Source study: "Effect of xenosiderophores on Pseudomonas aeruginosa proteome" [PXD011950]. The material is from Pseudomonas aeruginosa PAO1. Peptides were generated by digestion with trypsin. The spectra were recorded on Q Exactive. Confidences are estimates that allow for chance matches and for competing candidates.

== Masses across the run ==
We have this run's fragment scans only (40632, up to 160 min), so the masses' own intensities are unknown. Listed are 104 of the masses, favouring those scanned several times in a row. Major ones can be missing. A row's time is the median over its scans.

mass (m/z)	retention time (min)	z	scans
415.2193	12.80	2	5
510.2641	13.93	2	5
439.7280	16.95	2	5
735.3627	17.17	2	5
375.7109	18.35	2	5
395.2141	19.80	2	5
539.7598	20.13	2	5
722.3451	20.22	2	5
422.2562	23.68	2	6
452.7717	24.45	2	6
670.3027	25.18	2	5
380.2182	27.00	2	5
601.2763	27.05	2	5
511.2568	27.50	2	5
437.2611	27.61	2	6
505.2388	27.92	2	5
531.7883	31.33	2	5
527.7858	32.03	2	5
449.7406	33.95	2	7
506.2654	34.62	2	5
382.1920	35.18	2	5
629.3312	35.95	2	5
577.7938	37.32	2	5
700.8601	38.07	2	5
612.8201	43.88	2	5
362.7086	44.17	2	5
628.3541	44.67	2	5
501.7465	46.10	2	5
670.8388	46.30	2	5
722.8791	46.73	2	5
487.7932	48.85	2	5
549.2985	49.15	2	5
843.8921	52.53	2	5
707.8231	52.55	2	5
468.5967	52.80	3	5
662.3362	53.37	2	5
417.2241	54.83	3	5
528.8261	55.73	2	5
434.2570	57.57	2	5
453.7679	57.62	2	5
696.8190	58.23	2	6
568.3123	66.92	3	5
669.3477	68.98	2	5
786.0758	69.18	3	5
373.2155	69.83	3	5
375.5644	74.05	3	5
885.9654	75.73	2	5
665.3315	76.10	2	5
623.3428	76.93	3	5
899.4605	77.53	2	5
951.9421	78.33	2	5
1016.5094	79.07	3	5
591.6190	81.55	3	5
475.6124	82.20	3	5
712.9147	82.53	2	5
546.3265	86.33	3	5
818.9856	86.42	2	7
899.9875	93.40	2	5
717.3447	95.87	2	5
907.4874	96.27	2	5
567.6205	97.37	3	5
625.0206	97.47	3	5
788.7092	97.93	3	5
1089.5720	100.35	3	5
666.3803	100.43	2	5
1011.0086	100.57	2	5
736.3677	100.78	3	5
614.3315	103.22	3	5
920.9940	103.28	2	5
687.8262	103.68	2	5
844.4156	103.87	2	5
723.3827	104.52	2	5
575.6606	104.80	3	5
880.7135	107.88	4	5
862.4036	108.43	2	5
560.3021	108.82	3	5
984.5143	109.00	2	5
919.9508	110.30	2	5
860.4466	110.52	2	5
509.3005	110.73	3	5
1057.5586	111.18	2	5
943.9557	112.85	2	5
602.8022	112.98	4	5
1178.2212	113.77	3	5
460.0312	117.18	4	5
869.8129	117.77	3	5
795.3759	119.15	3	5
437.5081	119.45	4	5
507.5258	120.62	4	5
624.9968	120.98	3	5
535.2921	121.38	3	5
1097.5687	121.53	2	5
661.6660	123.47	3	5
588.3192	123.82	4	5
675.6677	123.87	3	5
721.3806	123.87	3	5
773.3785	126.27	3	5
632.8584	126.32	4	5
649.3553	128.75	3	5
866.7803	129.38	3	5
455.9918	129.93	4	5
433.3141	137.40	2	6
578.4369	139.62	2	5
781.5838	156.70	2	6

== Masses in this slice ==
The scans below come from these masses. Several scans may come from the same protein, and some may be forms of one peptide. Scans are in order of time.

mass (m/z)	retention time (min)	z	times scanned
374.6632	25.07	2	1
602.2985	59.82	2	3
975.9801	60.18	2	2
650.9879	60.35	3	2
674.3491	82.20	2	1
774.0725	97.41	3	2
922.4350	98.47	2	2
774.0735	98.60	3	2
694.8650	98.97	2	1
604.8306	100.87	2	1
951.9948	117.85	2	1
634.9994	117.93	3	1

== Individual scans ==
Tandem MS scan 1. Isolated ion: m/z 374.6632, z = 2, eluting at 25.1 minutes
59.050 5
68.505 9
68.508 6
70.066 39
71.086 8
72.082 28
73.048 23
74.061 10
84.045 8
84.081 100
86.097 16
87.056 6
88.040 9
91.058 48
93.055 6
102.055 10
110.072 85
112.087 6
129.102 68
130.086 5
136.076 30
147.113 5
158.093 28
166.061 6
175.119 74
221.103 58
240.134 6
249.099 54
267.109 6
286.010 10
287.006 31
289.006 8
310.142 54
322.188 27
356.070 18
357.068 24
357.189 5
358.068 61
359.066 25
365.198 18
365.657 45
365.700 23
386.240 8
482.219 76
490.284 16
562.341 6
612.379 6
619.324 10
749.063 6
Proposed sequence: not identified

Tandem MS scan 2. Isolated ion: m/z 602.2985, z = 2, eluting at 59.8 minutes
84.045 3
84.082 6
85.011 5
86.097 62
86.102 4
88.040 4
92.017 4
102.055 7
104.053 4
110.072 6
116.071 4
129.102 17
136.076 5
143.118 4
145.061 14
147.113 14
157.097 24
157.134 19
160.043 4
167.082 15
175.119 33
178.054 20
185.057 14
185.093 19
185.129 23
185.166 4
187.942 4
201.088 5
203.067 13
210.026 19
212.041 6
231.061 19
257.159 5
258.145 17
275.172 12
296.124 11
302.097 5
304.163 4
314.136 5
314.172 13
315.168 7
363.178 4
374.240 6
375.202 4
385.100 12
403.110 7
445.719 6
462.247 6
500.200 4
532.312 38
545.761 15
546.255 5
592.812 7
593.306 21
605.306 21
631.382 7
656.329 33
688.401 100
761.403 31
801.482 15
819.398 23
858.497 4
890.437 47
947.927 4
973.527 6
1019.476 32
Proposed sequence: LAEAYGHVGMR, confident
Source protein: Acetolactate synthase (ilvI, Q9HVA0)
Fragment ions: {"84.045": "imm(E-H2O)", "86.097": "imm(L/I)", "102.055": "imm(E)", "104.053": "imm(M)", "110.072": "imm(H)", "136.076": "imm(Y)", "157.134": "a2", "175.119": "y1", "185.129": "b2", "314.172": "b3", "363.178": "y3", "445.719": "y8++", "462.247": "y4", "545.761": "y10++", "593.306": "parent-H2O++", "656.329": "y6", "819.398": "y7", "890.437": "y8", "1019.476": "y9"}

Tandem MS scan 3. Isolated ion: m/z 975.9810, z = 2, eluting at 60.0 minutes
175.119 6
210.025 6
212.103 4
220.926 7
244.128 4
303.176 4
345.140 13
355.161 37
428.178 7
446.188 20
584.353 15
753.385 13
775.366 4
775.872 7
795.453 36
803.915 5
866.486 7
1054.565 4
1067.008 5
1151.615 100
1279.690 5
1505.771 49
Proposed sequence: SEQTPEQPSTAPNPALQR, confident
Source protein: AAA+ ATPase domain-containing protein (PA4322, Q9HW79)
Fragment ions: {"175.119": "y1", "212.103": "int(PN)", "303.176": "y2", "345.140": "b3", "355.161": "int(PEQ)", "428.178": "b4-H2O", "446.188": "b4", "584.353": "y5", "753.385": "y14++", "795.453": "y7", "803.915": "y15++", "866.486": "y8", "1054.565": "y10", "1151.615": "y11", "1279.690": "y12", "1505.771": "y14"}

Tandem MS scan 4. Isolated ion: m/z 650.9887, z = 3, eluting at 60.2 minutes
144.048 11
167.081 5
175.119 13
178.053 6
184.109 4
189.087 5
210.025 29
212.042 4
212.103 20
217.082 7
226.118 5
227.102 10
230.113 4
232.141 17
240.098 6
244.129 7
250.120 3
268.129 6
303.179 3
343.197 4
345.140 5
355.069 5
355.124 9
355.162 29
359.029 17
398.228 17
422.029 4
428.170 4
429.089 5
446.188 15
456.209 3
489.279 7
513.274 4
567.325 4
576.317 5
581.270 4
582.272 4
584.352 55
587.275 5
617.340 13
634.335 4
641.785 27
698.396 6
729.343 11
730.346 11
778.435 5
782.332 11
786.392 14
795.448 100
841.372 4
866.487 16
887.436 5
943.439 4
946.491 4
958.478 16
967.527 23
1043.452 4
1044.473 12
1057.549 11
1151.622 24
The same neutral mass as scan 3, in a different charge state and at about the same time. Shared peaks include scan 3's b3, b4, y1, y2, y5, y7, y8 and y11.
Proposed sequence: SEQTPEQPSTAPNPALQR, confident
Source protein: AAA+ ATPase domain-containing protein (PA4322, Q9HW79)
Fragment ions: {"175.119": "y1", "184.109": "int(PN-CO)", "189.087": "a2", "212.103": "int(PN)", "217.082": "b2", "226.118": "int(QP)", "227.102": "int(PE)", "230.113": "int(QT)", "303.179": "y2", "345.140": "b3", "355.162": "int(PEQ)", "398.228": "y7++", "446.188": "b4", "456.209": "int(EQTP)", "567.325": "y5-NH3", "576.317": "y11++", "584.352": "y5", "698.396": "y6", "782.332": "b7-H2O", "795.448": "y7", "866.487": "y8", "967.527": "y9", "1151.622": "y11"}

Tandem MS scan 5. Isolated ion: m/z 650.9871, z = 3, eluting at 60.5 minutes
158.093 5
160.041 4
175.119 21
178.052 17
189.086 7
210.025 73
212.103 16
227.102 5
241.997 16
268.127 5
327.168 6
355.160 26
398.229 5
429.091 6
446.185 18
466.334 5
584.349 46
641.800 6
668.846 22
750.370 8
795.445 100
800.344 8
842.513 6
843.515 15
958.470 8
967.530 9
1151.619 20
The same precursor as scan 4 and at about the same time. Shared peaks include scan 4's b4, y1, y5, y7, y7++, y9 and y11.
Proposed sequence: SEQTPEQPSTAPNPALQR, probable
Source protein: AAA+ ATPase domain-containing protein (PA4322, Q9HW79)
Fragment ions: {"158.093": "y1-NH3", "175.119": "y1", "189.086": "a2", "212.103": "int(PN)", "227.102": "int(PE)", "327.168": "int(QTP)", "355.160": "int(PEQ)", "398.229": "y7++", "446.185": "b4", "584.349": "y5", "795.445": "y7", "800.344": "b7", "967.530": "y9", "1151.619": "y11"}

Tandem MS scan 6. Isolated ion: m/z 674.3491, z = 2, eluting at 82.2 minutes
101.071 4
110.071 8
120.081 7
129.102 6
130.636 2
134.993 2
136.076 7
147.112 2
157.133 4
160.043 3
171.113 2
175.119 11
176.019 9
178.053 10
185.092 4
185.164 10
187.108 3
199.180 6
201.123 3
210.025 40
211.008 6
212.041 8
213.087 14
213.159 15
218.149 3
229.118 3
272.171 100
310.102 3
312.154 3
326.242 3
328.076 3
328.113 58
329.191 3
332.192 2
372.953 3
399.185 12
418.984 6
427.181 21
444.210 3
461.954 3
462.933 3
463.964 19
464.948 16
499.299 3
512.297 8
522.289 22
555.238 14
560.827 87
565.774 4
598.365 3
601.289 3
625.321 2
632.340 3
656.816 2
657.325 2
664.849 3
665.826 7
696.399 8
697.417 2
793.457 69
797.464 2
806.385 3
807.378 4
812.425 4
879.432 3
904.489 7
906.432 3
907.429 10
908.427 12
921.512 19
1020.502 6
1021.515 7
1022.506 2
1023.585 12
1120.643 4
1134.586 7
Proposed sequence: DPDVQPPVLDPR, confident
Source protein: Carboxypeptidase regulatory-like domain-containing protein (PA1324, Q9I420)
Fragment ions: {"101.071": "imm(Q)", "175.119": "y1", "185.092": "a2", "185.164": "int(VL-CO)", "213.087": "b2", "213.159": "int(VL)", "272.171": "y2", "310.102": "b3-H2O", "312.154": "int(PDV)", "328.113": "b3", "399.185": "a4", "427.181": "b4", "522.289": "int(PPVLD)", "555.238": "b5", "696.399": "y6", "793.457": "y7", "904.489": "y8-NH3", "921.512": "y8"}
Looks chimeric with: EVPPGATVVGIPGR/2 at m/z 674.88, with b2 229.118, y3 329.191, y5 499.299, y6 598.365, y12 1120.643

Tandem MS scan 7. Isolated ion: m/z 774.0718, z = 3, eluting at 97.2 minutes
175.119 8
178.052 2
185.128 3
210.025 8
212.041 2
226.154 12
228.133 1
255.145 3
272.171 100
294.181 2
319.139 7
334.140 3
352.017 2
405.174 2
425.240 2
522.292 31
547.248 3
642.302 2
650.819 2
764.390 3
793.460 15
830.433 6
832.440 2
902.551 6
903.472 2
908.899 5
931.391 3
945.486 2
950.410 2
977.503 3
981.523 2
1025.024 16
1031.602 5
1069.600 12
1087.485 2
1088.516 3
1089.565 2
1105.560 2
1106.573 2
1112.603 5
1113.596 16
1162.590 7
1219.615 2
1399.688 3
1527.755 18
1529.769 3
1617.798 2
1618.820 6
Relative to scan 6, the neutral mass is about 972.51 Da heavier. The peaks in common include that scan's y1, y2 and y7. Shifted by that mass: scan 6's b4 to 1399.688 (b13 here), b5 to 1527.755 (b14 here).
Proposed sequence: FGNLDAAKRDPDVQPPVLDPR, probable
Source protein: Carboxypeptidase regulatory-like domain-containing protein (PA1324, Q9I420)
Fragment ions: {"175.119": "y1", "228.133": "int(NL)", "255.145": "y2-NH3", "272.171": "y2", "294.181": "int(PPV)", "319.139": "b3", "425.240": "int(PVLD)", "522.292": "int(PPVLD)", "547.248": "b5", "642.302": "b12-NH3++", "650.819": "b12++", "764.390": "b14++", "793.460": "y7", "1025.024": "b19++", "1399.688": "b13", "1527.755": "b14"}

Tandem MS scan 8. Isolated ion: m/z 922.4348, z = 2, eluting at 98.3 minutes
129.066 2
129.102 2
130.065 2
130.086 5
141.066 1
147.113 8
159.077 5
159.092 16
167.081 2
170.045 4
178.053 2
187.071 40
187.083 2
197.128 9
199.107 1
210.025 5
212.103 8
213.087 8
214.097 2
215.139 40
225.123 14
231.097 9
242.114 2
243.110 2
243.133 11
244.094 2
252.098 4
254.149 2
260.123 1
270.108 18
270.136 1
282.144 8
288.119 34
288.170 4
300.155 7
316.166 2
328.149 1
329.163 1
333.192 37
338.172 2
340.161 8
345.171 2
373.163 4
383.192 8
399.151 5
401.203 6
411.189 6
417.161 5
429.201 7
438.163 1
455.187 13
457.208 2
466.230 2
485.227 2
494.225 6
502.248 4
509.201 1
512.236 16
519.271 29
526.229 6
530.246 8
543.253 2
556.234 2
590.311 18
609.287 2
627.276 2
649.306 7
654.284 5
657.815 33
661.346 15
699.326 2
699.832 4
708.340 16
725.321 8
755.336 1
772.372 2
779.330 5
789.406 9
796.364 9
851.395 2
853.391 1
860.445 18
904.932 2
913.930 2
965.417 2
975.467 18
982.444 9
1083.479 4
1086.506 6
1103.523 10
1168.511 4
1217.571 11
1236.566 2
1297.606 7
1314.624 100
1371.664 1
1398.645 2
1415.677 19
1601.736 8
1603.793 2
Proposed sequence: EIGETPNQDAQAAWWK, confident
Source protein: Acetolactate synthase (ilvI, Q9HVA0)
Fragment ions: {"129.102": "y1-H2O", "130.086": "y1-NH3", "147.113": "y1", "159.077": "int(GE-CO)", "159.092": "imm(W)", "187.071": "int(GE)", "199.107": "int(TP)", "212.103": "int(PN)", "213.087": "int(ET-H2O)", "215.139": "a2", "225.123": "b2-H2O", "231.097": "int(ET)", "243.110": "int(NQ)", "243.133": "b2", "244.094": "int(QD)", "270.108": "int(GET-H2O)", "282.144": "b3-H2O", "288.119": "int(GET)", "300.155": "b3", "316.166": "y2-NH3", "328.149": "int(ETP)", "329.163": "int(AAW)", "333.192": "y2", "340.161": "int(PNQ)", "345.171": "int(WW-CO)", "373.163": "int(WW)", "401.203": "a4", "411.189": "b4-H2O", "429.201": "b4", "455.187": "int(PNQD)", "502.248": "y3-NH3", "512.236": "b5-H2O", "519.271": "y3", "526.229": "int(PNQDA)", "530.246": "b5", "590.311": "y4", "609.287": "y10++", "649.306": "y11-NH3++", "654.284": "int(PNQDAQ)", "657.815": "y11++", "661.346": "y5", "699.326": "y12-H2O++", "699.832": "y12-NH3++", "708.340": "y12++", "772.372": "y6-NH3", "789.406": "y6", "851.395": "b8-H2O", "860.445": "y7", "913.930": "parent-NH3++", "975.467": "y8", "1086.506": "y9-NH3", "1103.523": "y9", "1217.571": "y10", "1297.606": "y11-NH3", "1314.624": "y11", "1398.645": "y12-NH3", "1415.677": "y12", "1601.736": "y14"}

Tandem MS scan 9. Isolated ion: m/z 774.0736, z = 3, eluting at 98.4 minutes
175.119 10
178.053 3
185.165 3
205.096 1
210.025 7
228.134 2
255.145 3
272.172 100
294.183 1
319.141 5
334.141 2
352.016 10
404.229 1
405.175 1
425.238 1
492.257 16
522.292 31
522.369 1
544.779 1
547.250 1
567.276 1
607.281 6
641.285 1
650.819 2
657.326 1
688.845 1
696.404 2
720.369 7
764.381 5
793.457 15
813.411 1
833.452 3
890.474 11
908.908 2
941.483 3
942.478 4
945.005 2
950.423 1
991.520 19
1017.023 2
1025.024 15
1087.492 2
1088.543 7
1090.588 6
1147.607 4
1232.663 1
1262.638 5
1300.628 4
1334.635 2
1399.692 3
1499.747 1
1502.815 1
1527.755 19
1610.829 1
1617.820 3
Same precursor as scan 7. The peaks in common include scan 7's b12++, b13, b14, b14++, b19++, y1, y2 and y7.
Proposed sequence: FGNLDAAKRDPDVQPPVLDPR, confident
Source protein: Carboxypeptidase regulatory-like domain-containing protein (PA1324, Q9I420)
Fragment ions: {"175.119": "y1", "205.096": "b2", "228.134": "int(NL)", "255.145": "y2-NH3", "272.172": "y2", "294.183": "int(PPV)", "319.141": "b3", "425.238": "int(PVLD)", "522.292": "int(PPVLD)", "544.779": "b10++", "547.250": "b5", "650.819": "b12++", "696.404": "y6", "764.381": "b14++", "793.457": "y7", "945.005": "y17++", "1025.024": "b19++", "1088.543": "b10", "1232.663": "y11", "1300.628": "b12", "1399.692": "b13", "1527.755": "b14"}

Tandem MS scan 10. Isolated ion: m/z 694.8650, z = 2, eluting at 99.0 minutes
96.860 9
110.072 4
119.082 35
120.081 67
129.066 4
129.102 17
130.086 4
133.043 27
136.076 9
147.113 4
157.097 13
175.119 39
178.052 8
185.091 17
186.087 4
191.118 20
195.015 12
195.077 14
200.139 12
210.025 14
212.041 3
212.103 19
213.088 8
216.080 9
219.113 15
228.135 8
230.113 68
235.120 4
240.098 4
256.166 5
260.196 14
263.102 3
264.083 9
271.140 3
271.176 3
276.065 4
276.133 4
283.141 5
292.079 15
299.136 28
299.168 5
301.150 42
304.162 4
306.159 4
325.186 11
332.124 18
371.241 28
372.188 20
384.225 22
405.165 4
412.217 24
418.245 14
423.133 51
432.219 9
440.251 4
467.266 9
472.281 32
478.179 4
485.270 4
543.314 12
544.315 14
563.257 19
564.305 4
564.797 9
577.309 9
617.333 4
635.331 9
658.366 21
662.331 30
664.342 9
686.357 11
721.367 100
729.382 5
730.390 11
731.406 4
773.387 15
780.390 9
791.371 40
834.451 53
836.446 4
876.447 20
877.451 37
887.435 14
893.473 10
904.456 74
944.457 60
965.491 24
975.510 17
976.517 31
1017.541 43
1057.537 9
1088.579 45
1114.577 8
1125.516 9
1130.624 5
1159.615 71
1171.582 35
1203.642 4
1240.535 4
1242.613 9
Proposed sequence: TQAALLEVMQER, confident
Source protein: AAA+ ATPase domain-containing protein (PA4322, Q9HW79)
Fragment ions: {"175.119": "y1", "212.103": "b2-H2O", "213.088": "b2-NH3", "230.113": "b2", "256.166": "int(AAL)", "271.140": "int(QAA)", "283.141": "b3-H2O", "301.150": "b3", "304.162": "y2", "372.188": "b4", "384.225": "int(QAAL)", "432.219": "y3", "467.266": "b5-H2O", "485.270": "b5", "563.257": "y4", "635.331": "y11-H2O++", "662.331": "y5", "686.357": "parent-NH3++", "791.371": "y6", "887.435": "y7-NH3", "904.456": "y7", "1017.541": "y8", "1088.579": "y9", "1159.615": "y10"}
Looks chimeric with: SPNIVFADAPDLK/2 at m/z 693.87, with y1 147.113, b2 185.091, y2 260.196, b3 299.136, b4 412.217, y5 543.314, y7 729.382, y8 876.447, y9 975.510

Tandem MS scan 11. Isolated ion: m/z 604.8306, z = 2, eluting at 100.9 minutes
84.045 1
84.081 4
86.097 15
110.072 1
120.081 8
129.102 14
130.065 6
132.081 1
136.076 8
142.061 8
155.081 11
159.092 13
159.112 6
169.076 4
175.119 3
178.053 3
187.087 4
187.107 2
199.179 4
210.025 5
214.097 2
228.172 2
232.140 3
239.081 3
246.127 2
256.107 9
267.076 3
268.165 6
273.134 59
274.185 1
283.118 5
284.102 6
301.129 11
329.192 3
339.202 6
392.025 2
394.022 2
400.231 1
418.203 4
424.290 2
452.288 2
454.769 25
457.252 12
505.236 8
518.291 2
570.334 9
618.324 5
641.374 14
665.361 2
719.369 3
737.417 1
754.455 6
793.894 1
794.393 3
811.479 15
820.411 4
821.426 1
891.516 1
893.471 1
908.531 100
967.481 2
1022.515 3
Proposed sequence: NWPGLALGAGPR, confident
Source protein: AAA+ ATPase domain-containing protein (PA4322, Q9HW79)
Fragment ions: {"86.097": "imm(L/I)", "155.081": "int(PG)", "159.092": "imm(W)", "175.119": "y1", "268.165": "int(PGL)", "273.134": "a2", "283.118": "b2-H2O", "284.102": "b2-NH3", "301.129": "b2", "329.192": "y3", "339.202": "int(PGLA)", "400.231": "y4", "452.288": "int(PGLAL)", "454.769": "y10++", "457.252": "y5", "570.334": "y6", "641.374": "y7", "754.455": "y8", "811.479": "y9", "908.531": "y10"}
Looks chimeric with: VKPGMPAYFTTLSGEGR/3 at m/z 604.31, with b2 228.172, y2 232.140, y4 418.203, y5 505.236, y6 618.324, y7 719.369, y8 820.411, y9 967.481

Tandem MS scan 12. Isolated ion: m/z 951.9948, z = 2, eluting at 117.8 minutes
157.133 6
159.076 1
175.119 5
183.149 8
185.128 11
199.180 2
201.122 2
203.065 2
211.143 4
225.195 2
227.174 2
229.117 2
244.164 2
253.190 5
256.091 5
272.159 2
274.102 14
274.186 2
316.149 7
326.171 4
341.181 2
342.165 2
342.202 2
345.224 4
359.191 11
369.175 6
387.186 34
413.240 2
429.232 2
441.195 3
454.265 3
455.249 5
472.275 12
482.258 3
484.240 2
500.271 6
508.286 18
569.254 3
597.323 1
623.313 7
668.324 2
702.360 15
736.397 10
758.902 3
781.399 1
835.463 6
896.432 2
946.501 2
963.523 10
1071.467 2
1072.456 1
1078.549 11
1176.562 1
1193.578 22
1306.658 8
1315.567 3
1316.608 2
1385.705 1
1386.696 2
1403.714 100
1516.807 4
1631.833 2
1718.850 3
Proposed sequence: IASDLPIDDQVLDYAVR, possible; IASDLPLDDQVLDYAVR, possible
I/L variants: identical fragment masses.
Source protein: AAA+ ATPase domain-containing protein (PA4322, Q9HW79)
Fragment ions (first sequence): {"157.133": "a2", "159.076": "int(AS)", "175.119": "y1", "183.149": "int(LP-CO)", "185.128": "b2", "201.122": "int(DL-CO)", "203.065": "int(SD)", "211.143": "int(LP)", "229.117": "int(DL)", "244.164": "a3", "256.091": "int(ASD-H2O)", "272.159": "b3", "274.102": "int(ASD)", "274.186": "y2", "316.149": "int(SDL)", "326.171": "int(DLP)", "345.224": "y3", "359.191": "a4", "369.175": "b4-H2O", "387.186": "b4", "441.195": "int(PIDD)", "472.275": "a5", "500.271": "b5", "508.286": "y4", "569.254": "int(PIDDQ)", "597.323": "b6", "623.313": "y5", "668.324": "int(PIDDQV)", "702.360": "y12++", "736.397": "y6", "758.902": "y13++", "835.463": "y7", "946.501": "y8-NH3", "963.523": "y8", "1078.549": "y9", "1193.578": "y10", "1306.658": "y11", "1385.705": "y12-H2O", "1386.696": "y12-NH3", "1403.714": "y12", "1516.807": "y13", "1631.833": "y14", "1718.850": "y15"}

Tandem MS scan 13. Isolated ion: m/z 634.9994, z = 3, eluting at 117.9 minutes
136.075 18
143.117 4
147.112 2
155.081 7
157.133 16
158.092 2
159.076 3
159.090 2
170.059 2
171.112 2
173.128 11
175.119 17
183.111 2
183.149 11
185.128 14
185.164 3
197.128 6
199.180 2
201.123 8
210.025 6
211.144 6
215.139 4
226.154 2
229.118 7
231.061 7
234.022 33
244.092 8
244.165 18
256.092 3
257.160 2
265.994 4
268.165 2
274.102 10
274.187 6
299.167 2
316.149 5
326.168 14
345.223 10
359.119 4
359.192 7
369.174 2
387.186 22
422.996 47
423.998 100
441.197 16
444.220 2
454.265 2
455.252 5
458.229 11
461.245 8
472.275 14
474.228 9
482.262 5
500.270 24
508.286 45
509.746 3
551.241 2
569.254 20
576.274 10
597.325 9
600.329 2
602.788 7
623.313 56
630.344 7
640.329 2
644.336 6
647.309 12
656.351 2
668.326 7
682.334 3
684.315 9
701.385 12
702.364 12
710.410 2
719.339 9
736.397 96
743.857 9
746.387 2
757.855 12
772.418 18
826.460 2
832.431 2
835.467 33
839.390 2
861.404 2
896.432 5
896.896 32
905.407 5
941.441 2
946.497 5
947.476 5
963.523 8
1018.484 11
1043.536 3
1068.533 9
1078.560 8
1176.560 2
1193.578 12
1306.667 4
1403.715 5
Proposed sequence: IASDLPIDDQVLDYAVR, possible; IASDLPLDDQVLDYAVR, possible
I/L variants: identical fragment masses.
Source protein: AAA+ ATPase domain-containing protein (PA4322, Q9HW79)
Fragment ions (first sequence): {"136.075": "imm(Y)", "143.117": "int(AV-CO)", "157.133": "a2", "158.092": "y1-NH3", "159.076": "int(AS)", "171.112": "int(AV)", "175.119": "y1", "183.149": "int(LP-CO)", "185.128": "b2", "201.123": "int(DL-CO)", "211.144": "int(LP)", "229.118": "int(DL)", "231.061": "int(DD)", "244.092": "int(DQ)", "244.165": "a3", "256.092": "int(ASD-H2O)", "257.160": "y2-NH3", "274.102": "int(ASD)", "274.187": "y2", "316.149": "int(SDL)", "326.168": "int(DLP)", "345.223": "y3", "359.119": "int(DDQ)", "359.192": "a4", "369.174": "b4-H2O", "387.186": "b4", "441.197": "int(PIDD)", "472.275": "a5", "482.262": "y8++", "500.270": "b5", "508.286": "y4", "569.254": "int(PIDDQ)", "597.325": "b6", "623.313": "y5", "668.326": "int(PIDDQV)", "702.364": "y12++", "710.410": "b7", "736.397": "y6", "835.467": "y7", "946.497": "y8-NH3", "963.523": "y8", "1078.560": "y9", "1176.560": "y10-NH3", "1193.578": "y10", "1306.667": "y11", "1403.715": "y12"}

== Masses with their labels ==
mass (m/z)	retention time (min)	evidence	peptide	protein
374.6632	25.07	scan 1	not assigned	-
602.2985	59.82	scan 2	LAEAYGHVGMR	ilvI
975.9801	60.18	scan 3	SEQTPEQPSTAPNPALQR	AAA+ ATPase domain-containing protein (Q9HW79)
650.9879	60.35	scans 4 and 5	SEQTPEQPSTAPNPALQR	AAA+ ATPase domain-containing protein (Q9HW79)
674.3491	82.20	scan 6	DPDVQPPVLDPR	Carboxypeptidase regulatory-like domain-containing protein (Q9I420)
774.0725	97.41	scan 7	FGNLDAAKRDPDVQPPVLDPR	Carboxypeptidase regulatory-like domain-containing protein (Q9I420)
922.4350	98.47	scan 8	EIGETPNQDAQAAWWK	ilvI
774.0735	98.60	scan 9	FGNLDAAKRDPDVQPPVLDPR	Carboxypeptidase regulatory-like domain-containing protein (Q9I420)
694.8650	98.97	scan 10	TQAALLEVMQER	AAA+ ATPase domain-containing protein (Q9HW79)
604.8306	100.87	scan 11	NWPGLALGAGPR	AAA+ ATPase domain-containing protein (Q9HW79)
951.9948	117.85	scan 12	IASDLPIDDQVLDYAVR (I or L uncertain)	AAA+ ATPase domain-containing protein (Q9HW79)
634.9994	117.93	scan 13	IASDLPIDDQVLDYAVR (I or L uncertain)	AAA+ ATPase domain-containing protein (Q9HW79)

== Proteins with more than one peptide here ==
- Scans 2 and 8: 2 peptides of Acetolactate synthase (ilvI, Q9HVA0). These scans cover residues 337-352 and 509-519 of its 574 residues.
- Scans 3, 4, 5, 10, 11, 12 and 13: 4 peptides of AAA+ ATPase domain-containing protein (PA4322, Q9HW79). These scans cover residues 2-19, 133-144, 234-250 and 257-268 of its 335 residues.
- Scans 6, 7 and 9: 2 peptides of Carboxypeptidase regulatory-like domain-containing protein (PA1324, Q9I420). These scans cover residues 83-103 of its 170 residues.